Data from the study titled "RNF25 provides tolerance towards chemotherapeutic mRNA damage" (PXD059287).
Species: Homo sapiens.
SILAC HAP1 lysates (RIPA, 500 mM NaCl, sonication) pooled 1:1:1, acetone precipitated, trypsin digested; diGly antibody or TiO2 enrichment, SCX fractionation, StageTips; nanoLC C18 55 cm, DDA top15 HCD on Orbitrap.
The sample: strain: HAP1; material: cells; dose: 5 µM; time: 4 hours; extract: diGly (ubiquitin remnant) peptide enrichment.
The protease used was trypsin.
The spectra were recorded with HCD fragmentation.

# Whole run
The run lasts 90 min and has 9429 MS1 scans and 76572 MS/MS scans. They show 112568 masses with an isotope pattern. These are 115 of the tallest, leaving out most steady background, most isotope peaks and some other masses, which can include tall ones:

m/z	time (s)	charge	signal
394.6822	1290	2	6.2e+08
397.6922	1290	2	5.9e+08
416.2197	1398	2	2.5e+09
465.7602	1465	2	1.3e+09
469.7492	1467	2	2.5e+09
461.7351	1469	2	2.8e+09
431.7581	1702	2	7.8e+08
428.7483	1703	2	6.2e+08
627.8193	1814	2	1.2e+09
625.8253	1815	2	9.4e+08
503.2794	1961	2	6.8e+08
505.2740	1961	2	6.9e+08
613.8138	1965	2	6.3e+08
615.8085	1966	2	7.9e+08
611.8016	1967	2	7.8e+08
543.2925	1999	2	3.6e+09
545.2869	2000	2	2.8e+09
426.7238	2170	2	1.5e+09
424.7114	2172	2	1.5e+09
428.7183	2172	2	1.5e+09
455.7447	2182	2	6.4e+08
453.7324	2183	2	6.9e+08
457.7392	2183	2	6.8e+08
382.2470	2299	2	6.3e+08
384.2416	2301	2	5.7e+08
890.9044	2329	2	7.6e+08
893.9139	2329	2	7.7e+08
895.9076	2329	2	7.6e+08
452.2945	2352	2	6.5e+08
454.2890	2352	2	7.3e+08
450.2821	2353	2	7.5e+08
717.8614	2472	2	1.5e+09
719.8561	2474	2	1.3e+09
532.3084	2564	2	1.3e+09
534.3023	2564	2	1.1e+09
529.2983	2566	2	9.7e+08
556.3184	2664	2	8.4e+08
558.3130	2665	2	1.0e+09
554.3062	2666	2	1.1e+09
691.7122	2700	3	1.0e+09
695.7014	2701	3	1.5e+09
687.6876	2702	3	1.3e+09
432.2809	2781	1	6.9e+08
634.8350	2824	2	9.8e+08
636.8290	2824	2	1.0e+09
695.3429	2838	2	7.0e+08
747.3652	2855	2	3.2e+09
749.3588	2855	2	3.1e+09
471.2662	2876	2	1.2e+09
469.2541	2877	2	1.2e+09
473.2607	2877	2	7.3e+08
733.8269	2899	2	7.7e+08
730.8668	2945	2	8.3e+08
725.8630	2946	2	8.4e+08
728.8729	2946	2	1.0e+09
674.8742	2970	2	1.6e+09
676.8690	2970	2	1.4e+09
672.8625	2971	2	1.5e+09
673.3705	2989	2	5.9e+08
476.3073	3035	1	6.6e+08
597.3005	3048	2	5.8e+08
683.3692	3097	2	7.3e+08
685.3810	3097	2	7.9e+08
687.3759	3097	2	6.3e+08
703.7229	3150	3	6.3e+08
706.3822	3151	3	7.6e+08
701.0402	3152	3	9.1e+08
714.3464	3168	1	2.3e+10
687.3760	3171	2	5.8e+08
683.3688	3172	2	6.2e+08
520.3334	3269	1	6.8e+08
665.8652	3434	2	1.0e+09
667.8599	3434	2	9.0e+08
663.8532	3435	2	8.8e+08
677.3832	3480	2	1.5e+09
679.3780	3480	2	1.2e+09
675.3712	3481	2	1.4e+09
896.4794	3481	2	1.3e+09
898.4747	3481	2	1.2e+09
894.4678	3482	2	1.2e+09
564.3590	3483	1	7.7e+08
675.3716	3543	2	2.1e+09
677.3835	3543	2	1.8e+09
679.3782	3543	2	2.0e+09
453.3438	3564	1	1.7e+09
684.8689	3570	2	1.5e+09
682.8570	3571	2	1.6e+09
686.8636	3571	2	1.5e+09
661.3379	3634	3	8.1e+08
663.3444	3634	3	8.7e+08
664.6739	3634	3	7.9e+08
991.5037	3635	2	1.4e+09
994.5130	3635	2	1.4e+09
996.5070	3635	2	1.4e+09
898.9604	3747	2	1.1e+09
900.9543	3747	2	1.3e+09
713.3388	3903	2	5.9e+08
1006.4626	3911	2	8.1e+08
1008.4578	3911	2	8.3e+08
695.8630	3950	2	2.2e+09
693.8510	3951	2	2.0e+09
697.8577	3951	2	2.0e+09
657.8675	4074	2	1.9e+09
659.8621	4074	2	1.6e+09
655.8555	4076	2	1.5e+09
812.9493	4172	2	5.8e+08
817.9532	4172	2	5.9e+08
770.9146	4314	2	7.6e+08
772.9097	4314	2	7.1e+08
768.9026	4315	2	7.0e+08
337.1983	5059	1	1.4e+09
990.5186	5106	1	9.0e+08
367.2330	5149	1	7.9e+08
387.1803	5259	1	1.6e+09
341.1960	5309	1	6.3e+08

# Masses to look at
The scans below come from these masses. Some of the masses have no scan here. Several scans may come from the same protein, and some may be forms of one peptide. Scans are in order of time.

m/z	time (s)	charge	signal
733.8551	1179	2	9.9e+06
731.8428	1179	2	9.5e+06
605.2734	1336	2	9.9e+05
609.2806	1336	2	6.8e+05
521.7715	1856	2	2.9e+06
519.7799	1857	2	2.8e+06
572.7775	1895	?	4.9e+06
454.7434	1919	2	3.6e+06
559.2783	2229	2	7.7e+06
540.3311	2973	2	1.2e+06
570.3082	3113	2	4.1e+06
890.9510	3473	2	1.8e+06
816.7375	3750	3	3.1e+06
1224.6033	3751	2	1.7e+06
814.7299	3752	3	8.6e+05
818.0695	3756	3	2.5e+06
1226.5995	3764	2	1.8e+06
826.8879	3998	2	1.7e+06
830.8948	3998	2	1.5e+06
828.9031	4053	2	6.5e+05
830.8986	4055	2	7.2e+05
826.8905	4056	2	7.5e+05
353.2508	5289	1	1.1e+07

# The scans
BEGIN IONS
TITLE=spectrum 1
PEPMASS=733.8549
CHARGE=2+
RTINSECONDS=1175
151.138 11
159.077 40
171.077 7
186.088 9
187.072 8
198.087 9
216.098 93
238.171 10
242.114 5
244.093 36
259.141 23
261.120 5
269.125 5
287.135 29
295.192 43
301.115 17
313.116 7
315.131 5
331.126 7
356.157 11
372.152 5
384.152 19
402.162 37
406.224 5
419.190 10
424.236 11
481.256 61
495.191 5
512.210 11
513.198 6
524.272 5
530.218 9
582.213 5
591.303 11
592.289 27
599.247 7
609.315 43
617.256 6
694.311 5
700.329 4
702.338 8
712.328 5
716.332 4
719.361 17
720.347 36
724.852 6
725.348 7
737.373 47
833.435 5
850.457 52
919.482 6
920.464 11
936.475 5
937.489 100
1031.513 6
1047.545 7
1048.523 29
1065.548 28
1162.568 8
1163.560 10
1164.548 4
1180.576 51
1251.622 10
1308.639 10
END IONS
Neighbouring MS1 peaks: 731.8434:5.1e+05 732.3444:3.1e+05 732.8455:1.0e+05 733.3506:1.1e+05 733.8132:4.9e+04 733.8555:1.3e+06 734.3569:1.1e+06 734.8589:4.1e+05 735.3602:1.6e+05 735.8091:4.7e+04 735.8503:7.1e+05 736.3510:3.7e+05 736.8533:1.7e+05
Peak labels: y9 at 937.489; b3 at 216.098; y5 at 481.256; y8 at 850.457; y11 at 1180.576; y7 at 737.373; y6 at 609.315; y3 at 295.192; b2 at 159.077; b5 at 402.162; int. DQ at 244.093; y7-NH3 at 720.347; b4 at 287.135; y10-NH3 at 1048.523; y10 at 1065.548; y6-NH3 at 592.289; a4 at 259.141; b5-H2O at 384.152; int. GGAD at 301.115; y7-H2O at 719.361; y6-H2O at 591.303; y4 at 424.236; y9-NH3 at 920.464; y1 at 151.138; b6-H2O at 512.210; y12 at 1251.622; y2 at 238.171; y13 at 1308.639; b3-H2O at 198.087; b6 at 530.218; int. QG at 186.088; int. AD at 187.072; y11-H2O at 1162.568; precursor-NH3 2+ at 725.348; int. DQS at 331.126; y10-H2O at 1047.545; b7-H2O at 599.247; int. DQS-H2O at 313.116; y9-H2O at 919.482; precursor-H2O 2+ at 724.852; b7 at 617.256; b6-NH3 at 513.198; b4-H2O at 269.125; int. ADQ at 315.131; b8-H2O at 712.328; y8-NH3 at 833.435; int. GADQ at 372.152; y10-H2O 2+ at 524.272; y4-H2O at 406.224
Assignment: TGGADQSLQQGEGSK[Label:2H(4)]
Estimated probability: 99%
From: Signal recognition particle 19 kDa protein (SRP19, P09132)

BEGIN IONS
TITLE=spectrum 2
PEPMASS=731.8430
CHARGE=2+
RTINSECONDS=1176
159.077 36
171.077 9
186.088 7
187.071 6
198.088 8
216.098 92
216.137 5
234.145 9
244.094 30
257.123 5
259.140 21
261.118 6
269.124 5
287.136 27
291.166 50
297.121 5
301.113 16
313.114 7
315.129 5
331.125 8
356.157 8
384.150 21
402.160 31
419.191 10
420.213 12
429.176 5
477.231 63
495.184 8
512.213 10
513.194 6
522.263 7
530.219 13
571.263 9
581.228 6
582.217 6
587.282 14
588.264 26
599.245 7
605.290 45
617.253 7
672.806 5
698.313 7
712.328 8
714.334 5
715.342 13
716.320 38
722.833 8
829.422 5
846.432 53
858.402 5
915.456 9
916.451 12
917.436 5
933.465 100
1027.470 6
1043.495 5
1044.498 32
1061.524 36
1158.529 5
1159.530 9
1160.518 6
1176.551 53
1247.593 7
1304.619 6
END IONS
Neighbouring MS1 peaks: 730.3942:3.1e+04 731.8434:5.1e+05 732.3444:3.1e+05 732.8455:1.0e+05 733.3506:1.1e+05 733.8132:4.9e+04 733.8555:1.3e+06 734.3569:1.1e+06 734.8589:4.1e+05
Against scan 1, the neutral mass is about 4.02 Da lighter. The peaks in common include scan 1's b2, b3, b4, b5, b6 and b7. Shifted by that mass: that scan's y2 to 234.145, y3 to 291.166, y4 to 420.213, y5 to 477.231, y6 to 605.290.
Peak labels: y9 at 933.465; b3 at 216.098; y5 at 477.231; y8 at 846.432; y11 at 1176.551; y3 at 291.166; y6 at 605.290; y7-NH3 at 716.320; b2 at 159.077; y10 at 1061.524; y10-NH3 at 1044.498; b5 at 402.160; int. DQ at 244.094; b4 at 287.136; y6-NH3 at 588.264; a4 at 259.140; b5-H2O at 384.150; int. GGAD at 301.113; y6-H2O at 587.282; y7-H2O at 715.342; b6 at 530.219; y4 at 420.213; b6-H2O at 512.213; y2 at 234.145; y11-NH3 at 1159.530; y9-H2O at 915.456; b3-H2O at 198.088; precursor-H2O 2+ at 722.833; int. DQS at 331.125; b8-H2O at 712.328; y12 at 1247.593; b7-H2O at 599.245; int. QG at 186.088; y10-H2O 2+ at 522.263; int. DQS-H2O at 313.114; b7 at 617.253; int. AD at 187.071; y13 at 1304.619; b6-NH3 at 513.194; b9 at 858.402; int. ADQ at 315.129; y14-NH3 2+ at 672.806; int. QQ at 257.123; y2-H2O at 216.137; b4-H2O at 269.124
Assignment: TGGADQSLQQGEGSK
Estimated probability: 99%
From: Signal recognition particle 19 kDa protein (SRP19, P09132)

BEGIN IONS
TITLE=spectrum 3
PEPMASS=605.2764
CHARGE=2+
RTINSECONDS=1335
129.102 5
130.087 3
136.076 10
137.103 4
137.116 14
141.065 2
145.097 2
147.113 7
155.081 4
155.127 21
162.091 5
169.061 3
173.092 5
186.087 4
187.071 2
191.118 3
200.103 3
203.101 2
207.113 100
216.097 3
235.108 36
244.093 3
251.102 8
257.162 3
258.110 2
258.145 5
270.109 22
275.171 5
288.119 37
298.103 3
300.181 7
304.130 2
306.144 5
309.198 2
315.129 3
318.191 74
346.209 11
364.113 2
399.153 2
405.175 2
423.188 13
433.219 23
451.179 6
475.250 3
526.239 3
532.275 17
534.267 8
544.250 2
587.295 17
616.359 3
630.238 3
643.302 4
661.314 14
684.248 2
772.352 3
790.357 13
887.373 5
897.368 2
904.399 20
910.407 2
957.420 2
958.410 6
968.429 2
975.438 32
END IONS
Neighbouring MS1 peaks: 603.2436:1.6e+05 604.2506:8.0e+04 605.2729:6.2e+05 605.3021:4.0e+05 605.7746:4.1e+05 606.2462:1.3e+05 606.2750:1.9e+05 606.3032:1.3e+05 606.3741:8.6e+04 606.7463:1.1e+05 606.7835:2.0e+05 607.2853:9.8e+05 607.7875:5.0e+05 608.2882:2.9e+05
Peak labels: a2 at 207.113; b2 at 235.108; y9 at 975.438; y8 at 904.399; y5 at 532.275; y6 at 661.314; y7 at 790.357; y3 at 346.209; y1 at 147.113; y9-NH3 at 958.410; b3 at 306.144; y8-NH3 at 887.373; y2-NH3 at 258.145; y2 at 275.171; y1-H2O at 129.102; int. AN at 186.087; y6-H2O at 643.302; y2-H2O at 257.162; int. NE at 244.093; y4 at 475.250; int. ANE at 315.129; int. NE-CO at 216.097; y1-NH3 at 130.087; y7-H2O at 772.352; int. EG-H2O at 169.061; int. AQ at 200.103; y9-H2O at 957.420; int. GEA at 258.110; int. EG at 187.071
Assignment: SFANEEGEAQK
Estimated probability: 99%
From: Antigen peptide transporter 1 (TAP1, Q03518)

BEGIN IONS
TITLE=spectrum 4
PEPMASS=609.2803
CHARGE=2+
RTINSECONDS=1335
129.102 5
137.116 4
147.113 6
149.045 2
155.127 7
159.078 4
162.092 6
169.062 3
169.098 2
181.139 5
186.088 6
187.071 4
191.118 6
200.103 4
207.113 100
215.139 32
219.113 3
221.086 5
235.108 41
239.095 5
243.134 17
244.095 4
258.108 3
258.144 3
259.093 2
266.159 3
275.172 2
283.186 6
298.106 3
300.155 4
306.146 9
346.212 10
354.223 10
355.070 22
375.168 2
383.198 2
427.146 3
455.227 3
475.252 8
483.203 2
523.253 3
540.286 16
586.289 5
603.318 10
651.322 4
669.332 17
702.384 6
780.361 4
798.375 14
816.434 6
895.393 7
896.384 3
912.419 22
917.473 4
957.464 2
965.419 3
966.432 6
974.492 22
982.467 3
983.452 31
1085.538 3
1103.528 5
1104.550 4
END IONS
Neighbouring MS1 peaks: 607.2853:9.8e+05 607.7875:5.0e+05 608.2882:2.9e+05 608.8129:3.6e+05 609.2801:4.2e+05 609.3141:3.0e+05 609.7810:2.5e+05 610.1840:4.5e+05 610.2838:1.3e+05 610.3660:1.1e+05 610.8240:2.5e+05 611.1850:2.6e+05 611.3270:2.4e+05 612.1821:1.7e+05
Against scan 3, the neutral mass is about 8.01 Da heavier. Shared peaks include scan 3's b2 and b3. Shifted by that mass: scan 3's y2 to 283.186, y3 to 354.223, y5 to 540.286, y6 to 669.332, y7 to 798.375.
Peak labels: a2 at 207.113; b2 at 235.108; y9 at 983.452; y8 at 912.419; y6 at 669.332; y5 at 540.286; y7 at 798.375; y3 at 354.223; b3 at 306.146; y1 at 155.127; y8-NH3 at 895.393; y2 at 283.186; y9-NH3 at 966.432; int. FA-CO at 191.118; int. AN at 186.088; y7-H2O at 780.361; int. NE at 244.095; y6-H2O at 651.322; int. EG-CO at 159.078; y1-H2O at 137.116; int. AQ at 200.103; int. EG at 187.071; int. FA at 219.113; int. EG-H2O at 169.062; y2-NH3 at 266.159; int. GEA at 258.108; int. EE at 259.093
Assignment: SFANEEGEAQK[Label:13C(6)15N(2)]
Estimated probability: 99%
From: Antigen peptide transporter 1 (TAP1, Q03518)

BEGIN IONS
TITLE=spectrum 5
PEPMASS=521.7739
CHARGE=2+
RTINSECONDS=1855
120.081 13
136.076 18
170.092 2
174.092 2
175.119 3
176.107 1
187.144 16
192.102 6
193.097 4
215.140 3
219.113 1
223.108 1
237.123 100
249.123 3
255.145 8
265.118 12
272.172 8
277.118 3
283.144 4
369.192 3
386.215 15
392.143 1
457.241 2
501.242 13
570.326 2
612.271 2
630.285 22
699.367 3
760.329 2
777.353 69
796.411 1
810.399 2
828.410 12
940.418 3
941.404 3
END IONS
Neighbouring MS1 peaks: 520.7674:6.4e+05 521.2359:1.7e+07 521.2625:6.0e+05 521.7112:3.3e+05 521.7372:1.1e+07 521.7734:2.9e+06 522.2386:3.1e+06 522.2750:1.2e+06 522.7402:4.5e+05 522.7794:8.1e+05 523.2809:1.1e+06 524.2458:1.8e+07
Peak labels: a2 at 187.144; y7 at 828.410; b2 at 215.140; y6 at 699.367; y5 at 570.326; y4 at 457.241; y7-H2O at 810.399
Assignment: TIEELSNAR[Label:13C(6)15N(4)]
Estimated probability: 85%
Also possible: other [15%]
From: Thyroid receptor-interacting protein 11 (TRIP11, Q15643)

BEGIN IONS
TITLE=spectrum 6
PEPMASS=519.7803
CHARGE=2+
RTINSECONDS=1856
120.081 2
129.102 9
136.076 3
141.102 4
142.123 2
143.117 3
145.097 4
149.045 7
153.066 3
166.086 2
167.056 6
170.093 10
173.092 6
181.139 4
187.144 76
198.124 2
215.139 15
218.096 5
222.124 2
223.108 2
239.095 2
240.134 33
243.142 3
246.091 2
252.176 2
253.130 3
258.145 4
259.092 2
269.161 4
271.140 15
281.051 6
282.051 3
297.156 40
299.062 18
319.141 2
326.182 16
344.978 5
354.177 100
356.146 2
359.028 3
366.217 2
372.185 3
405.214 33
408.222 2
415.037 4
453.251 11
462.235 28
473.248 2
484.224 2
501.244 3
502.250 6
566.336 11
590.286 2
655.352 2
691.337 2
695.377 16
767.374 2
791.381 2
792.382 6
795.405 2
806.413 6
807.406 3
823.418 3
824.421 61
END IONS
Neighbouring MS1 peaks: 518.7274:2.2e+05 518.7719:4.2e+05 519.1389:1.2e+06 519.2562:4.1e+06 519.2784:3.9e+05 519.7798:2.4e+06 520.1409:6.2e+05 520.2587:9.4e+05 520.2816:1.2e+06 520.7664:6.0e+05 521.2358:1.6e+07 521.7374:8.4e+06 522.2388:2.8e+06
Relative to scan 5, the neutral mass is about 3.99 Da lighter. The peaks in common include that scan's b2. Moved by the same mass: that scan's y4 to 453.251, y5 to 566.336, y6 to 695.377, y7 to 824.421.
Peak labels: a2 at 187.144; y7 at 824.421; y6 at 695.377; b2 at 215.139; y4 at 453.251; y5 at 566.336; y7-H2O at 806.413; y1 at 181.139; y2 at 252.176; y3 at 366.217
Assignment: TIEELSNAR[Label:13C(6)]
Estimated probability: 99%
From: Thyroid receptor-interacting protein 11 (TRIP11, Q15643)

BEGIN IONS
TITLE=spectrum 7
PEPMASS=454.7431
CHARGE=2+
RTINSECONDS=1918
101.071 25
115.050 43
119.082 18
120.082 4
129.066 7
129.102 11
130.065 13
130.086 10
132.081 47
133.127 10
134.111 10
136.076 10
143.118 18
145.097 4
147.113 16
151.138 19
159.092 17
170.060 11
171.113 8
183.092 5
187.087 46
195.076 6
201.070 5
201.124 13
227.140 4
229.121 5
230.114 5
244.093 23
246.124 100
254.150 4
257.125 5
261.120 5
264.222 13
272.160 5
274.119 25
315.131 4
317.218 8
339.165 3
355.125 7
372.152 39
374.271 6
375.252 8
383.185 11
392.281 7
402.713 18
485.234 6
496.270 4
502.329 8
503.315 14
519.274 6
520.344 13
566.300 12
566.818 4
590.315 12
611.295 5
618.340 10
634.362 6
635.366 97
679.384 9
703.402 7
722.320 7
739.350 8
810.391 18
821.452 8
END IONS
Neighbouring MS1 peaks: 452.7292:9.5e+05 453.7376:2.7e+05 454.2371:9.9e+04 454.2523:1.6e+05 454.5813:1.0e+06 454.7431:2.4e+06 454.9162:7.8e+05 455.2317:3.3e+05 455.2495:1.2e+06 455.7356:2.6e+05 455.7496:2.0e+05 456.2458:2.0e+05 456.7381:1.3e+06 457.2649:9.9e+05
Peak labels: a2 at 246.124; y5 at 635.366; int. DQQ at 372.152; b2 at 274.119; imm(Q) at 101.071; y1 at 151.138; y6-NH3 2+ at 402.713; imm(W) at 159.092; y4-NH3 at 503.315; y2 at 264.222; y4 at 520.344; y1-NH3 at 134.111; y1-H2O at 133.127; y5-NH3 at 618.340; y4-H2O at 502.329; y3-NH3 at 375.252; y6 at 821.452; y3 at 392.281; int. DQQI at 485.234; y3-H2O at 374.271
Assignment: SWDQQIK[Label:2H(4)]
Estimated probability: 99%
From: Histone RNA hairpin-binding protein (SLBP, Q14493)

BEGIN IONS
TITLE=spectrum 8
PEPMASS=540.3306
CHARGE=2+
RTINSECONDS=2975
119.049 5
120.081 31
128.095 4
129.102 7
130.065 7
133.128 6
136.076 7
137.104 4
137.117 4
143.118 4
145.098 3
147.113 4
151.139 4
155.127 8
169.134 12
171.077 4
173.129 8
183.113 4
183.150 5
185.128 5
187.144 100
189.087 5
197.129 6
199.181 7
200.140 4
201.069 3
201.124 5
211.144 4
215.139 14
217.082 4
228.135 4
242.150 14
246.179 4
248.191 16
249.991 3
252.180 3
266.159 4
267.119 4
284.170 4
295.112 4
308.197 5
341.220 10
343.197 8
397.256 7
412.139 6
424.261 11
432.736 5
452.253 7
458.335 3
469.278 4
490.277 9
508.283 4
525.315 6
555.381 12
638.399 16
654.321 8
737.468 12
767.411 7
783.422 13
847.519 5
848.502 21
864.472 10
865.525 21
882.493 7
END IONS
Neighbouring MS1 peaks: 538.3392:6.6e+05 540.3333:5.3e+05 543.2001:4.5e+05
Peak labels: a2 at 187.144; y7-NH3 at 848.502; y7 at 865.525; y5 at 638.399; b2 at 215.139; int. IQ at 242.150; y6 at 737.468; b4-H2O at 424.261; int. IQV at 341.220; y1 at 155.127; b3 at 343.197; y3 at 397.256; b2-H2O at 197.129; y4 at 525.315; y7-H2O at 847.519; y2 at 284.170; y1-H2O at 137.117; y4-NH3 at 508.283; int. QV at 228.135; y2-H2O at 266.159; int. QVLQ at 469.278; int. QV-CO at 200.140
Assignment: TIQVLQIEK[Label:13C(6)15N(2)]
Estimated probability: 99%
From: Thyroid receptor-interacting protein 11 (TRIP11, Q15643)

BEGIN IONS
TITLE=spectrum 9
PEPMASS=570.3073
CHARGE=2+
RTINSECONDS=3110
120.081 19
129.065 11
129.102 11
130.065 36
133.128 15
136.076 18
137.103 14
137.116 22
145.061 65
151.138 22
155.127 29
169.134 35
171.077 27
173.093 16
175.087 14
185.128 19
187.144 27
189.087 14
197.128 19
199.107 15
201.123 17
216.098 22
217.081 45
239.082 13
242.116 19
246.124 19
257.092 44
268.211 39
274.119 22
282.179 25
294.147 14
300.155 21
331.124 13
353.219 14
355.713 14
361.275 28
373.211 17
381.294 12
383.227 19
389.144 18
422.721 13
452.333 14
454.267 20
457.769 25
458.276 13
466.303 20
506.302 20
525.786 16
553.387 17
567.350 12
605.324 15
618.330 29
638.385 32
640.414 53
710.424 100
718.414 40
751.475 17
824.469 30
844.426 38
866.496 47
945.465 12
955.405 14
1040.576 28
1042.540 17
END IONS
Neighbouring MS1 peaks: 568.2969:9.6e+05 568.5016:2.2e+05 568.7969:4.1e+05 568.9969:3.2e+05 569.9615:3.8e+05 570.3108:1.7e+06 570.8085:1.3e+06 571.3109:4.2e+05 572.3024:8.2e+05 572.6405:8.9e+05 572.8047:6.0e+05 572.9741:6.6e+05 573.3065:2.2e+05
Peak labels: y6 at 710.424; b2 at 217.081; y7 at 824.469; y2 at 282.179; y4 at 466.303; y1 at 185.128; imm(F) at 120.081; y6 2+ at 355.713; a2 at 189.087; y3 at 353.219
Assignment: TDVNPFLAPR[Label:13C(6)15N(4)]
Estimated probability: 99%
From: Thyroid receptor-interacting protein 11 (TRIP11, Q15643)

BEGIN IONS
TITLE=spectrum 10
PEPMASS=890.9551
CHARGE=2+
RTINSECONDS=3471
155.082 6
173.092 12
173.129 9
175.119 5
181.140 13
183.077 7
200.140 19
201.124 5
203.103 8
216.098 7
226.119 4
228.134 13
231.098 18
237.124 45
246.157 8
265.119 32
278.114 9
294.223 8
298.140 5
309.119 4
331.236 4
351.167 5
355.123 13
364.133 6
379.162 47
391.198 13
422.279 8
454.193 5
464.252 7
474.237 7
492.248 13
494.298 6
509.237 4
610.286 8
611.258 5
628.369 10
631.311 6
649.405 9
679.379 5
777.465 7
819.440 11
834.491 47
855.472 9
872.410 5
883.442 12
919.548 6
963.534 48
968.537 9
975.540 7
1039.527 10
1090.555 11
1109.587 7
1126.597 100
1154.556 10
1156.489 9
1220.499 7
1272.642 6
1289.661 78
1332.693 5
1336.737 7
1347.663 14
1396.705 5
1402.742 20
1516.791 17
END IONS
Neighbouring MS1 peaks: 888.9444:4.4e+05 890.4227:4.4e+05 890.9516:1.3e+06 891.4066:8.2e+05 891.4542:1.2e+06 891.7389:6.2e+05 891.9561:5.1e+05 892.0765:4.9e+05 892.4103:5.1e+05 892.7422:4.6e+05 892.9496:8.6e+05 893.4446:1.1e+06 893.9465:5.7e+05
Peak labels: y9 at 1126.597; y10 at 1289.661; y8 at 963.534; b3 at 379.162; y7 at 834.491; a2 at 237.124; b2 at 265.119; y11 at 1402.742; int. NL-CO at 200.140; y12 at 1516.791; y1 at 181.140; int. YNL at 391.198; b4 at 492.248; int. NL at 228.134; int. YN at 278.114; y5 at 649.405; y2 at 294.223; y3 at 422.279; a4 at 464.252; b4-H2O at 474.237; y6 at 777.465; y10-NH3 at 1272.642; a3 at 351.167
Assignment: TYNLYYEGQNLQLR[Label:13C(6)]
Estimated probability: 99%
From: Ras association domain-containing protein 2 (RASSF2, P50749)

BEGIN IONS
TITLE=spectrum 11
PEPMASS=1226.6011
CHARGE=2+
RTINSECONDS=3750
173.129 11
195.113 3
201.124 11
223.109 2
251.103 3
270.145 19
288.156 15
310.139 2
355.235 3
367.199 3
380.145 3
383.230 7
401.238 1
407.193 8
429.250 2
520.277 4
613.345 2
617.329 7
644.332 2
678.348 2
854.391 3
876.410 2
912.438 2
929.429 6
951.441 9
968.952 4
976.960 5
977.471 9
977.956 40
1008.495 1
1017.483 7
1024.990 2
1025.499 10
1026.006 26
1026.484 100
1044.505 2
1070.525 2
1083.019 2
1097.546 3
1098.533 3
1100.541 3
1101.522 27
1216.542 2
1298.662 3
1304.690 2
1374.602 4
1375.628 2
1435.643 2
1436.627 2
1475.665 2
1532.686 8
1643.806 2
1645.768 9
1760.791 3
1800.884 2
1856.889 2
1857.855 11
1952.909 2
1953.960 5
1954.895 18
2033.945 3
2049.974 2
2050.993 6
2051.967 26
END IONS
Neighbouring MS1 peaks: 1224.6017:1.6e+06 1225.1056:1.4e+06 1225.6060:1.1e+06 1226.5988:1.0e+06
Peak labels: y21 2+ at 1026.484; y20 2+ at 977.956; y11 at 1101.522; y21 at 2051.967; b3-H2O at 270.145; y20 at 1954.895; b3 at 288.156; b2 at 201.124; y19 at 1857.855; a2 at 173.129; y17 at 1645.768; int. PPPD at 407.193; y16 at 1532.686; y5 at 617.329; b4-H2O at 383.230; y21-H2O 2+ at 1017.483; y19 2+ at 929.429; int. PPPDL at 520.277; y14 at 1374.602; y20-H2O 2+ at 968.952; int. PP at 195.113; y18 at 1760.791; y21-H2O at 2033.945; y8 at 876.410; y15 at 1475.665; int. PPD at 310.139; y10 at 1044.505; y22 2+ at 1083.019; y12 at 1216.542; y3 at 429.250; b4 at 401.238
Assignment: TVSLPPPDLGTGTDGPAGSDTSPFR[Label:13C(6)15N(4)]
Estimated probability: 99%
From: tRNA (adenine(58)-N(1))-methyltransferase catalytic subunit TRMT61A (TRMT61A, Q96FX7)

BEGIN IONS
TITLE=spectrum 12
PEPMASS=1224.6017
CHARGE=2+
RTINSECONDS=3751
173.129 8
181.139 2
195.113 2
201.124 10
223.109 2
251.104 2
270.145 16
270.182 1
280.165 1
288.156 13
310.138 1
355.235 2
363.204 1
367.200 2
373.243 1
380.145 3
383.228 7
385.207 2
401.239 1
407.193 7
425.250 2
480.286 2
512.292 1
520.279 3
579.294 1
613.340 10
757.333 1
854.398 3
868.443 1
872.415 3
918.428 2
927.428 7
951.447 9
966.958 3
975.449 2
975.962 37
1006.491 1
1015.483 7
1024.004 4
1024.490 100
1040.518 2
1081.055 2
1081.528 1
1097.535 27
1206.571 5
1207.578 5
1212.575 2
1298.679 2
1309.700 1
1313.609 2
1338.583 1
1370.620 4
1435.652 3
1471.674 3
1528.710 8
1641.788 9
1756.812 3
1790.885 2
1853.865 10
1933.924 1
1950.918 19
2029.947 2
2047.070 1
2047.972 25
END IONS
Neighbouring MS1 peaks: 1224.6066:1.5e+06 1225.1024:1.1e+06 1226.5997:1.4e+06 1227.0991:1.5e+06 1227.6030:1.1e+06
Relative to scan 11, the neutral mass is about 4.00 Da lighter. Recurring here: scan 11's b2, b3 and b4. Moved by the same mass: that scan's y5 to 613.340, y8 to 872.415, y10 to 1040.518, y11 to 1097.535, y14 to 1370.620.
Peak labels: y21 2+ at 1024.490; y20 2+ at 975.962; y11 at 1097.535; y21 at 2047.972; y20 at 1950.918; b3-H2O at 270.145; b3 at 288.156; b2 at 201.124; y5 at 613.340; y19 at 1853.865; y17 at 1641.788; y16 at 1528.710; a2 at 173.129; y21-H2O 2+ at 1015.483; int. PPPD at 407.193; b4-H2O at 383.228; y19 2+ at 927.428; y14 at 1370.620; int. PPPDL at 520.279; y8 at 872.415; y20-H2O 2+ at 966.958; y18 at 1756.812; y15 at 1471.674; y1 at 181.139; y10 at 1040.518; y21-H2O at 2029.947; y13 at 1313.609; b5-H2O at 480.286; int. PP at 195.113; y19-H2O 2+ at 918.428; y4 at 512.292; int. PPD at 310.138; a4 at 373.243; b4 at 401.239
Assignment: TVSLPPPDLGTGTDGPAGSDTSPFR[Label:13C(6)]
Estimated probability: 99%
From: tRNA (adenine(58)-N(1))-methyltransferase catalytic subunit TRMT61A (TRMT61A, Q96FX7)

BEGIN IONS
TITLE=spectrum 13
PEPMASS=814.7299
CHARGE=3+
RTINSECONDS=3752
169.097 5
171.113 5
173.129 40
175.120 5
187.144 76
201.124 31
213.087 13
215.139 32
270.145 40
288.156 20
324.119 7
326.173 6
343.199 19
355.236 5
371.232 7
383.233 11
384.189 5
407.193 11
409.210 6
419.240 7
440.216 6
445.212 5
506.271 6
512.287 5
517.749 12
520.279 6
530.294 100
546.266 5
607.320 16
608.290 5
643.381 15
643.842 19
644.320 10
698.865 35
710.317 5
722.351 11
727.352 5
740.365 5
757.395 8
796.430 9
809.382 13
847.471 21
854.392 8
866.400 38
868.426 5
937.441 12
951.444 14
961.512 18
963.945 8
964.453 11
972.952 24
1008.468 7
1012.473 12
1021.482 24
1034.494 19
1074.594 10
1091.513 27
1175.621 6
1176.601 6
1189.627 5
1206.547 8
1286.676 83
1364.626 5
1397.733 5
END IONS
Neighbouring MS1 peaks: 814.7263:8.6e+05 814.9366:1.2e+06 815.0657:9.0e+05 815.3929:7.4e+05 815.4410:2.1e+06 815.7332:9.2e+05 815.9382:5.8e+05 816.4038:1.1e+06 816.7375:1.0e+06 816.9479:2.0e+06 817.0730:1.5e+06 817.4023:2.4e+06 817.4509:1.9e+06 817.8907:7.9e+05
Against scan 12, the neutral mass is about 6.02 Da lighter. Recurring here: that scan's b2 and b3. Moved by the same mass: that scan's y1 to 175.120, y4 to 506.271, y5 to 607.320, y8 to 866.400, y10 to 1034.494.
Peak labels: a2 at 173.129; b3-H2O at 270.145; y8 at 866.400; b2 at 201.124; y11 at 1091.513; y21 2+ at 1021.482; y20 2+ at 972.952; b3 at 288.156; y10 at 1034.494; y5 at 607.320; y7 at 809.382; y9 at 937.441; y21-H2O 2+ at 1012.473; y10 2+ at 517.749; int. PPPD at 407.193; b4-H2O at 383.233; y6 at 722.351; y20-NH3 2+ at 964.453; y12 at 1206.547; y20-H2O 2+ at 963.945; y3 at 419.240; int. PPPDL at 520.279; int. PDL at 326.173; y4 at 506.271; y14 at 1364.626; y1 at 175.120; y11 2+ at 546.266
Assignment: TVSLPPPDLGTGTDGPAGSDTSPFR
Estimated probability: 99%
From: tRNA (adenine(58)-N(1))-methyltransferase catalytic subunit TRMT61A (TRMT61A, Q96FX7)
Likely interfering peptide: TIQPDLNGFIPGSAAK (2+), giving b2 at 215.139; b3 at 343.199; y6 at 530.294; y7 at 643.381; y9 at 847.471; y10 at 961.512; y11 at 1074.594; y12 at 1189.627; y13 at 1286.676

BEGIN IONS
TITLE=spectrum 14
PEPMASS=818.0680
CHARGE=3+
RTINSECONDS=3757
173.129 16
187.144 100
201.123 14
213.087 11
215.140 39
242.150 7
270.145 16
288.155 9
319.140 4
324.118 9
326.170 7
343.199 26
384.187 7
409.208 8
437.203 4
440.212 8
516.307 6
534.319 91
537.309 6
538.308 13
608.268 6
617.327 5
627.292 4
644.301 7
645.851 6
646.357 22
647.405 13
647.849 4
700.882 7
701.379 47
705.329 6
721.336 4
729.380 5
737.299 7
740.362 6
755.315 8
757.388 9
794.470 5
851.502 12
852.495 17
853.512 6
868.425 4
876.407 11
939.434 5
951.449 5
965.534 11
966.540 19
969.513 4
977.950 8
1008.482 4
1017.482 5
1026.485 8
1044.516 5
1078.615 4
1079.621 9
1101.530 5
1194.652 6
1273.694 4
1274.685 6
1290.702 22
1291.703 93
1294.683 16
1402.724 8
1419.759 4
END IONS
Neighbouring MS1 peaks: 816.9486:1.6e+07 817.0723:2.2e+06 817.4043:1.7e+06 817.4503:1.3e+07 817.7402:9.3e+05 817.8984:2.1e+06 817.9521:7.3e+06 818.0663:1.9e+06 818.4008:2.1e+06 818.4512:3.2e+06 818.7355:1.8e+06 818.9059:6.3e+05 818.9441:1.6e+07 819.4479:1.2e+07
The same neutral mass as scan 11, at another charge and at about the same time. Shared peaks include scan 11's b2, b3, y5, y8, y10, y11, y20 2+ and y21 2+.
Peak labels: b3-H2O at 270.145; a2 at 173.129; b2 at 201.123; y8 at 876.407; b3 at 288.155; y20 2+ at 977.950; y21 2+ at 1026.485; y5 at 617.327; y10 at 1044.516; y11 at 1101.530; y21-H2O 2+ at 1017.482
Assignment: TVSLPPPDLGTGTDGPAGSDTSPFR[Label:13C(6)15N(4)]
Estimated probability: 90%
From: tRNA (adenine(58)-N(1))-methyltransferase catalytic subunit TRMT61A (TRMT61A, Q96FX7)

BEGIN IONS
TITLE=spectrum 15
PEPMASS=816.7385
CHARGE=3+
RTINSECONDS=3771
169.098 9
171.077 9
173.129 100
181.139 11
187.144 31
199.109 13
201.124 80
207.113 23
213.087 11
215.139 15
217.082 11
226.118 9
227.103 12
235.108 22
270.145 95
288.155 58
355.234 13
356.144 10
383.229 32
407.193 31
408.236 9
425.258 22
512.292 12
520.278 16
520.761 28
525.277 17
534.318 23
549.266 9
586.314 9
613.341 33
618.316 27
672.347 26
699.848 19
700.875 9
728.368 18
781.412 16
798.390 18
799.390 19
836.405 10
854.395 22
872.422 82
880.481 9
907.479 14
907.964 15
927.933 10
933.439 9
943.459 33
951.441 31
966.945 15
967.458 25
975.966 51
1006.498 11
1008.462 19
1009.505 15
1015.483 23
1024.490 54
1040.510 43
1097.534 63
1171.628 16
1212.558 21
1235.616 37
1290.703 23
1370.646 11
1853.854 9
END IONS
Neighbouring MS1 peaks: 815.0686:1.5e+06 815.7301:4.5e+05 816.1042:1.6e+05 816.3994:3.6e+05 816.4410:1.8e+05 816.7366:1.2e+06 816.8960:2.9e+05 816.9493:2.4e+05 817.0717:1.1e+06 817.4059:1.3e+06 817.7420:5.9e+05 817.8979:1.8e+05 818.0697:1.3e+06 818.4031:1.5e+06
The same neutral mass as scan 12, at another charge and at about the same time. Recurring here: scan 12's y4, y5, y8, y10, y11, y19, y20 2+ and y21 2+.
Peak labels: a2 at 173.129; b3-H2O at 270.145; y8 at 872.422; b2 at 201.124; y11 at 1097.534; b3 at 288.155; y21 2+ at 1024.490; y20 2+ at 975.966; y10 at 1040.510; y9 at 943.459; y5 at 613.341; b4-H2O at 383.229; int. PPPD at 407.193; y10 2+ at 520.761; y20-NH3 2+ at 967.458; y21-H2O 2+ at 1015.483; y3 at 425.258; y12 at 1212.558; y6 at 728.368; int. PPPDL at 520.278; y4 at 512.292; int. PD at 213.087; int. TD at 217.082; y1 at 181.139; y19 at 1853.854; y11 2+ at 549.266; y3-NH3 at 408.236; int. GPA at 226.118; int. PA at 169.098
Assignment: TVSLPPPDLGTGTDGPAGSDTSPFR[Label:13C(6)]
Estimated probability: 99%
From: tRNA (adenine(58)-N(1))-methyltransferase catalytic subunit TRMT61A (TRMT61A, Q96FX7)

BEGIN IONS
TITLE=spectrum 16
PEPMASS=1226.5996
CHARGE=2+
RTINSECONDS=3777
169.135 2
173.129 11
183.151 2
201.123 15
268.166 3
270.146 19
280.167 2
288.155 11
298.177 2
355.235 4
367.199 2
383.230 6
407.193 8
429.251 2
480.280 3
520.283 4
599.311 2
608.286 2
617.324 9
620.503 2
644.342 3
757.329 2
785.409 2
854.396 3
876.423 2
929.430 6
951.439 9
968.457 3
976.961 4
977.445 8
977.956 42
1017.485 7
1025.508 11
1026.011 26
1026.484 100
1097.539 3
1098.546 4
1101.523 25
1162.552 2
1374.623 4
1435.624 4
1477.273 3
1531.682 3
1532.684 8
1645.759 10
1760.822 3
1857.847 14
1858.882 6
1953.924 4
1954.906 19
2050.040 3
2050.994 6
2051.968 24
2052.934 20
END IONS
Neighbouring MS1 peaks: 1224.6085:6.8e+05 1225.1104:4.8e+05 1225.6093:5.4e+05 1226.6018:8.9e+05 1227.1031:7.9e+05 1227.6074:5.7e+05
Same neutral mass as scan 14, in a different charge state and at about the same time. The peaks in common include that scan's b2, b3, y5, y8, y11, y20 2+ and y21 2+.
Peak labels: y21 2+ at 1026.484; y20 2+ at 977.956; y11 at 1101.523; y21 at 2051.968; y20 at 1954.906; b3-H2O at 270.146; b2 at 201.123; y19 at 1857.847; b3 at 288.155; a2 at 173.129; y17 at 1645.759; y5 at 617.324; int. PPPD at 407.193; y16 at 1532.684; y21-H2O 2+ at 1017.485; y19 2+ at 929.430; b4-H2O at 383.230; y14 at 1374.623; y18 at 1760.822; b5-H2O at 480.280; y8 at 876.423; y3 at 429.251; y5-H2O at 599.311; int. SLP-H2O at 280.167; int. SLP at 298.177
Assignment: TVSLPPPDLGTGTDGPAGSDTSPFR[Label:13C(6)15N(4)]
Estimated probability: 99%
From: tRNA (adenine(58)-N(1))-methyltransferase catalytic subunit TRMT61A (TRMT61A, Q96FX7)

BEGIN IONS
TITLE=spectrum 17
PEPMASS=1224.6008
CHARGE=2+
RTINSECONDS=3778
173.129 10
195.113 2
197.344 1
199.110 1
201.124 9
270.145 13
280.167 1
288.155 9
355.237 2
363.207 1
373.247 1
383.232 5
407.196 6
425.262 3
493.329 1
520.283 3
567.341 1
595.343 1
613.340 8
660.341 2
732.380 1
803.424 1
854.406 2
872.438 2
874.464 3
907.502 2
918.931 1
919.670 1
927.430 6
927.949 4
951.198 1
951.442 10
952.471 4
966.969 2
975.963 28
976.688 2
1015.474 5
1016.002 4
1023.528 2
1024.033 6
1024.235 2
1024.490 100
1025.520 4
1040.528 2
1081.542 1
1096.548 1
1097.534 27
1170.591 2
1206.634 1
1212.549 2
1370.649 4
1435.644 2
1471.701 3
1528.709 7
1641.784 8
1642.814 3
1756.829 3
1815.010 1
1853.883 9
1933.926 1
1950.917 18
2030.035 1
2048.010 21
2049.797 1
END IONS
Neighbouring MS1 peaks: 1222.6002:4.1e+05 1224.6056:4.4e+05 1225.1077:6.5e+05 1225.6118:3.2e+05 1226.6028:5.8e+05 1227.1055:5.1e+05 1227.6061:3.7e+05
The same precursor as scan 12 and at about the same time. The peaks in common include that scan's y16, y17, y18, y19, y19 2+, y20, y20 2+ and y21 2+.
Peak labels: y21 2+ at 1024.490; y20 2+ at 975.963; y11 at 1097.534; y20 at 1950.917; b3-H2O at 270.145; a2 at 173.129; y19 at 1853.883; b3 at 288.155; b2 at 201.124; y5 at 613.340; y17 at 1641.784; y16 at 1528.709; y19 2+ at 927.430; int. PPPD at 407.196; y21-H2O 2+ at 1015.474; b4-H2O at 383.232; y14 at 1370.649; y3 at 425.262; y18 at 1756.829; y15 at 1471.701; y20-H2O 2+ at 966.969; y8-H2O at 854.406; y12 at 1212.549; int. PP at 195.113; y10 at 1040.528; y19-NH3 2+ at 918.931; y20-NH3 at 1933.926; b6 at 595.343
Assignment: TVSLPPPDLGTGTDGPAGSDTSPFR[Label:13C(6)]
Estimated probability: 99%
From: tRNA (adenine(58)-N(1))-methyltransferase catalytic subunit TRMT61A (TRMT61A, Q96FX7)

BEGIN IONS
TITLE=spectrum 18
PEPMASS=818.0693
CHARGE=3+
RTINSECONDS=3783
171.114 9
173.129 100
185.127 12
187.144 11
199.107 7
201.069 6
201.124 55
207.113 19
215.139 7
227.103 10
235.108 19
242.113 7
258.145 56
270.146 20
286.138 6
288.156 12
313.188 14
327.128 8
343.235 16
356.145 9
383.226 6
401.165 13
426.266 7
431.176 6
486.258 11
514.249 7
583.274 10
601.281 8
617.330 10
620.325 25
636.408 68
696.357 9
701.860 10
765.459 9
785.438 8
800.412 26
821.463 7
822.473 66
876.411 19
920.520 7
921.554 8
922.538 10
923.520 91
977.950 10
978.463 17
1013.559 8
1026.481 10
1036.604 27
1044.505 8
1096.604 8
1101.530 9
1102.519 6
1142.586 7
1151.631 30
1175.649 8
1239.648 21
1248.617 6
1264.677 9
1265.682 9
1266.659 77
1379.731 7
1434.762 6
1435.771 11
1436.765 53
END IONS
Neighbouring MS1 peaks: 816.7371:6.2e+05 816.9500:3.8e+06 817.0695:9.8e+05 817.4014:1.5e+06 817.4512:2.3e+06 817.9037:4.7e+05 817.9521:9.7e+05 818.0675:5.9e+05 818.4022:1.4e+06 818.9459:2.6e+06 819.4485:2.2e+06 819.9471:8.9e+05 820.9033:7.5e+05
The same neutral mass as scan 16, in a different charge state and at about the same time. Shared peaks include that scan's b2, b3, y5, y8, y11, y20 2+ and y21 2+.
Peak labels: a2 at 173.129; b2 at 201.124; b3-H2O at 270.146; y8 at 876.411; int. DTSP at 401.165; b3 at 288.156; y1 at 185.127; y5 at 617.330; y21 2+ at 1026.481; y20 2+ at 977.950; y11 at 1101.530; y10 at 1044.505; b9 at 920.520; y10-NH3 2+ at 514.249; int. DLG at 286.138; b4-H2O at 383.226
Assignment: TVSLPPPDLGTGTDGPAGSDTSPFR[Label:13C(6)15N(4)]
Estimated probability: 90%
From: tRNA (adenine(58)-N(1))-methyltransferase catalytic subunit TRMT61A (TRMT61A, Q96FX7)

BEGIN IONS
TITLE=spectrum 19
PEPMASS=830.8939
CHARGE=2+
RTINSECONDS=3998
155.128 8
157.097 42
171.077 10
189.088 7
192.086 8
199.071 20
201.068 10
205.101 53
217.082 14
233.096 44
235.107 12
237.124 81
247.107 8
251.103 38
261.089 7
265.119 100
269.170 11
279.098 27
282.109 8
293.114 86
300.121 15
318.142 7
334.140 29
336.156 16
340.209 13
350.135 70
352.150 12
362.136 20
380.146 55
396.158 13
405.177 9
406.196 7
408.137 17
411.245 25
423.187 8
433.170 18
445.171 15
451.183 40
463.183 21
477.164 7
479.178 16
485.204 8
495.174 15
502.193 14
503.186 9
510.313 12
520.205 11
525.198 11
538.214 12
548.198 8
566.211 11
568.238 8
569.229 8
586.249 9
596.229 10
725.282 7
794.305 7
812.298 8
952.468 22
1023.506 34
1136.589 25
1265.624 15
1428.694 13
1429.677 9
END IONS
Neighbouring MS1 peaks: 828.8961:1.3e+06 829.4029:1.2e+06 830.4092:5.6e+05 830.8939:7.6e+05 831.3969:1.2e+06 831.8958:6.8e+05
Peak labels: a2 at 205.101; b2 at 233.096; y9 at 1023.506; y4 at 411.245; y10 at 1136.589; y8 at 952.468; y11 at 1265.624; y12 at 1428.694; y3 at 340.209; b3 at 396.158; y5 at 510.313; b4 at 525.198; y2 at 269.170; y1 at 155.128; int. YEL at 406.196
Assignment: TMYELAC[+125.0477]DVVAANK[+8.0142]
Estimated probability: 90%
From: Protein arginine N-methyltransferase 9 (PRMT9, Q6P2P2)

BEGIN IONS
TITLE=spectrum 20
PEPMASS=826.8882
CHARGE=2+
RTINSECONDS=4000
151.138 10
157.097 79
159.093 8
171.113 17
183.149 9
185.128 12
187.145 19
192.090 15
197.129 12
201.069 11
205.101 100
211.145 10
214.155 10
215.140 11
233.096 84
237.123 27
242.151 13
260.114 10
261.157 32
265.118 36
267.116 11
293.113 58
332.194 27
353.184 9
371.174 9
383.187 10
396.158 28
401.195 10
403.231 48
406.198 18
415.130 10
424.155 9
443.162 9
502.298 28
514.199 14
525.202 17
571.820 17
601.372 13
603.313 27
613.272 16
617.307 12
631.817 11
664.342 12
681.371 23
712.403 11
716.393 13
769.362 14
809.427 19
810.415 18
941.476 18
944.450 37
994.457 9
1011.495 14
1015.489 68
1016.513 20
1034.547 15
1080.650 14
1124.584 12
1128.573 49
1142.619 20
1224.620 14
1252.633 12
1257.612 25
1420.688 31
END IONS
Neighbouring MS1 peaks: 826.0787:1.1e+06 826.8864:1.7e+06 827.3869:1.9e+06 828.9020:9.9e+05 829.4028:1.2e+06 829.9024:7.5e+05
Compared with scan 19, this peptide measures about 8.01 Da lighter. Recurring here: that scan's b2, b3 and b4. Shifted by that mass: that scan's y2 to 261.157, y3 to 332.194, y4 to 403.231, y5 to 502.298, y8 to 944.450.
Peak labels: a2 at 205.101; b2 at 233.096; y9 at 1015.489; int. YE at 293.113; y10 at 1128.573; y4 at 403.231; y8 at 944.450; int. YE-CO at 265.118; y2 at 261.157; y12 at 1420.688; y5 at 502.298; b3 at 396.158; y3 at 332.194; y11 at 1257.612; int. YEL at 406.198; int. VA at 171.113; b4 at 525.202; int. AC[+125.0477]DV at 514.199; int. VAA at 242.151; y7 at 716.393; y6 at 601.372; int. LA at 185.128; int. AC[+125.0477]D at 415.130; int. C[+125.0477]DV at 443.162; int. MYE at 424.155
Assignment: TMYELAC[+125.0477]DVVAANK
Estimated probability: 90%
From: Protein arginine N-methyltransferase 9 (PRMT9, Q6P2P2)

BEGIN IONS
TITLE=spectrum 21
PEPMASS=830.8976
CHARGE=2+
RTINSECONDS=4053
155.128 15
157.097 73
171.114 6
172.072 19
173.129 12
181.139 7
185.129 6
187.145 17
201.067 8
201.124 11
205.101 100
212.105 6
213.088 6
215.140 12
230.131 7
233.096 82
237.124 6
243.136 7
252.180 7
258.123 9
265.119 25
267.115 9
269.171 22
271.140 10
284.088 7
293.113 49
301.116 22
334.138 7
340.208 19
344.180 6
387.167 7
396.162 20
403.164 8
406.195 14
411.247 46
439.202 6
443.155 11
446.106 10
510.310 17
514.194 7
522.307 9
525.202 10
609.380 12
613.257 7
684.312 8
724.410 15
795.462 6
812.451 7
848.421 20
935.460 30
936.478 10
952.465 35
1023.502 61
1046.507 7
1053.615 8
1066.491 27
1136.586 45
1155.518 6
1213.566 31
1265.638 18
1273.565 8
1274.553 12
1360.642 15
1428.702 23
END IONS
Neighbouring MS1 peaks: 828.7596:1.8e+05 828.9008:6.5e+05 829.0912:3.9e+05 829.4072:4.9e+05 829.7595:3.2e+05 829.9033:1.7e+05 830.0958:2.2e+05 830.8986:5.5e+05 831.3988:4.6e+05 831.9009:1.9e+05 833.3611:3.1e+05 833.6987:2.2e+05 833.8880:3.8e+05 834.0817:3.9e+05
Same precursor as scan 19. Shared peaks include scan 19's y3, y4, y5, y8, y9, y10, y11 and y12.
Peak labels: a2 at 205.101; b2 at 233.096; y9 at 1023.502; int. YE at 293.113; y4 at 411.247; y10 at 1136.586; y8 at 952.465; int. YE-CO at 265.119; y12 at 1428.702; y2 at 269.171; b3 at 396.162; y3 at 340.208; y11 at 1265.638; y5 at 510.310; y7 at 724.410; y1 at 155.128; int. YEL at 406.195; int. EL-CO at 215.140; y6 at 609.380; b4 at 525.202; int. AC[+125.0477]DV at 514.194; int. EL at 243.136; int. VA at 171.114; int. LA at 185.129
Assignment: TMYELAC[+125.0477]DVVAANK[+8.0142]
Estimated probability: 90%
From: Protein arginine N-methyltransferase 9 (PRMT9, Q6P2P2)

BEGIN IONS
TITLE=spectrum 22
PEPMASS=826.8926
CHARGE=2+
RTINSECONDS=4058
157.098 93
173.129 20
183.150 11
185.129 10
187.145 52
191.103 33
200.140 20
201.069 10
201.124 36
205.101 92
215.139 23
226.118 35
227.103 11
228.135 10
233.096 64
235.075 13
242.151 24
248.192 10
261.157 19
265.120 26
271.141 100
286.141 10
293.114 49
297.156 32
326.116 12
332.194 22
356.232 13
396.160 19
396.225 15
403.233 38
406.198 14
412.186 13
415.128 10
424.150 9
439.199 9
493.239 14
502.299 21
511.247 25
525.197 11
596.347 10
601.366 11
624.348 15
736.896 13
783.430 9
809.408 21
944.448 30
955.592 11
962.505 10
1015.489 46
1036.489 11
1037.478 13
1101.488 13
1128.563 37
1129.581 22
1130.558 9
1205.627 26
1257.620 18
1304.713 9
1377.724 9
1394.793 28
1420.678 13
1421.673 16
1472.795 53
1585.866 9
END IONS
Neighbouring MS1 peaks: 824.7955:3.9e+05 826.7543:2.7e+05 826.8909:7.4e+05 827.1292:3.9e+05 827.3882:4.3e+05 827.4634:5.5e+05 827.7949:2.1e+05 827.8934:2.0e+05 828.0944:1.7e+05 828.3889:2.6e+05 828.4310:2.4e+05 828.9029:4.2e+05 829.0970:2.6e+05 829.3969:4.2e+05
Same precursor as scan 20. Shared peaks include that scan's y4, y5, y6, y8, y9, y10, y11 and y12.
Peak labels: a2 at 205.101; b2 at 233.096; y9 at 1015.489; y4 at 403.233; y10 at 1128.563; y8 at 944.448; int. VAA at 242.151; y3 at 332.194; y5 at 502.299; y2 at 261.157; b3 at 396.160; y11 at 1257.620; y12 13C at 1421.673; int. YEL at 406.198; y12 at 1420.678; y6 at 601.366; b4 at 525.197; int. AC[+125.0477]D at 415.128
Assignment: TMYELAC[+125.0477]DVVAANK
Estimated probability: 90%
From: Protein arginine N-methyltransferase 9 (PRMT9, Q6P2P2)

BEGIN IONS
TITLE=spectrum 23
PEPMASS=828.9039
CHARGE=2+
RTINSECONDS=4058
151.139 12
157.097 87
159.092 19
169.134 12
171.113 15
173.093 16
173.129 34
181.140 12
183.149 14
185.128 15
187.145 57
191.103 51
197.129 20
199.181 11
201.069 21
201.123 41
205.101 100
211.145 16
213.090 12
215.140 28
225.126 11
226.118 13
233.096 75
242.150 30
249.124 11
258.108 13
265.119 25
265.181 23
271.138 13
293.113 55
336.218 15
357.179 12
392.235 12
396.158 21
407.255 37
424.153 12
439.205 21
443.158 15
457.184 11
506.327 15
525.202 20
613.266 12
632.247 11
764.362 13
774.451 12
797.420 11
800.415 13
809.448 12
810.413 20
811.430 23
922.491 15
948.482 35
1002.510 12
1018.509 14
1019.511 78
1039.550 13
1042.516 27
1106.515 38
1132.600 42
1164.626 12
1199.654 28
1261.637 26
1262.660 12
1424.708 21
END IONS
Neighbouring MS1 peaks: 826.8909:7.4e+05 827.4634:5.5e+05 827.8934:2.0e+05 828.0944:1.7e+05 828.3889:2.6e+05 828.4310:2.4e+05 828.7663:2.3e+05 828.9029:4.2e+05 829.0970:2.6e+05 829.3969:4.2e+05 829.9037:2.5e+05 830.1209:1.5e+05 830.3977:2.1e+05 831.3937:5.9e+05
Relative to scan 22, the neutral mass is about 4.02 Da heavier. Recurring here: scan 22's b2, b3 and b4. Moved by the same mass: scan 22's y2 to 265.181, y3 to 336.218, y4 to 407.255, y5 to 506.327, y8 to 948.482.
Peak labels: a2 at 205.101; y9 at 1019.511; b2 at 233.096; y10 at 1132.600; y4 at 407.255; y8 at 948.482; int. VAA at 242.150; y11 at 1261.637; y2 at 265.181; b3 at 396.158; y12 at 1424.708; b4 at 525.202; y5 at 506.327; int. C[+125.0477]DV at 443.158; y3 at 336.218; y1 at 151.139; int. MYE at 424.153
Assignment: TMYELAC[+125.0477]DVVAANK[+4.0251]
Estimated probability: 90%
From: Protein arginine N-methyltransferase 9 (PRMT9, Q6P2P2)

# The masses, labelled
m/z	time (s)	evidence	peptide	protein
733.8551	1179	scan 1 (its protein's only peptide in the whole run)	TGGADQSLQQGEGSK[Label:2H(4)]	SRP19 (rests on one peptide)
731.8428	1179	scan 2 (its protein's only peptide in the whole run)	TGGADQSLQQGEGSK	SRP19 (rests on one peptide)
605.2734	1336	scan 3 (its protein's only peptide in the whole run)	SFANEEGEAQK	TAP1 (rests on one peptide)
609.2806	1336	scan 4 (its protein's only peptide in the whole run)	SFANEEGEAQK[Label:13C(6)15N(2)]	TAP1 (rests on one peptide)
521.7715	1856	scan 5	TIEELSNAR[Label:13C(6)15N(4)]	TRIP11
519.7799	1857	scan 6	TIEELSNAR[Label:13C(6)]	TRIP11
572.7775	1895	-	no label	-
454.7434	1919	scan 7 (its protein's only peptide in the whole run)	SWDQQIK[Label:2H(4)]	SLBP (rests on one peptide)
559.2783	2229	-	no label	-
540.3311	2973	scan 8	TIQVLQIEK[Label:13C(6)15N(2)]	TRIP11
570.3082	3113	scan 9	TDVNPFLAPR[Label:13C(6)15N(4)]	TRIP11
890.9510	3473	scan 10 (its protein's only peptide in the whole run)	TYNLYYEGQNLQLR[Label:13C(6)]	RASSF2 (rests on one peptide)
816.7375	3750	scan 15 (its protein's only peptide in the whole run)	TVSLPPPDLGTGTDGPAGSDTSPFR[Label:13C(6)]	TRMT61A (rests on one peptide)
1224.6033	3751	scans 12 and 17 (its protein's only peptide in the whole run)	TVSLPPPDLGTGTDGPAGSDTSPFR[Label:13C(6)]	TRMT61A (rests on one peptide)
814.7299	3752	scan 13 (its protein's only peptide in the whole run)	TVSLPPPDLGTGTDGPAGSDTSPFR	TRMT61A (rests on one peptide)
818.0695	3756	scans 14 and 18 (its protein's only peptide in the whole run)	TVSLPPPDLGTGTDGPAGSDTSPFR[Label:13C(6)15N(4)]	TRMT61A (rests on one peptide)
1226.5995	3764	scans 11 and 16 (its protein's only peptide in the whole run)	TVSLPPPDLGTGTDGPAGSDTSPFR[Label:13C(6)15N(4)]	TRMT61A (rests on one peptide)
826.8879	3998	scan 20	TMYELAC[+125.0477]DVVAANK	PRMT9
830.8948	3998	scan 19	TMYELAC[+125.0477]DVVAANK[+8.0142]	PRMT9
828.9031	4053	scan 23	TMYELAC[+125.0477]DVVAANK[+4.0251]	PRMT9
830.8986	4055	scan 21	TMYELAC[+125.0477]DVVAANK[+8.0142]	PRMT9
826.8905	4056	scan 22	TMYELAC[+125.0477]DVVAANK	PRMT9
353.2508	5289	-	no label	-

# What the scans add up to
- Scans 5, 6, 8 and 9: 3 peptides of Thyroid receptor-interacting protein 11 (TRIP11, Q15643). These scans cover residues 293-301, 742-750 and 1917-1926 of its 1979 residues.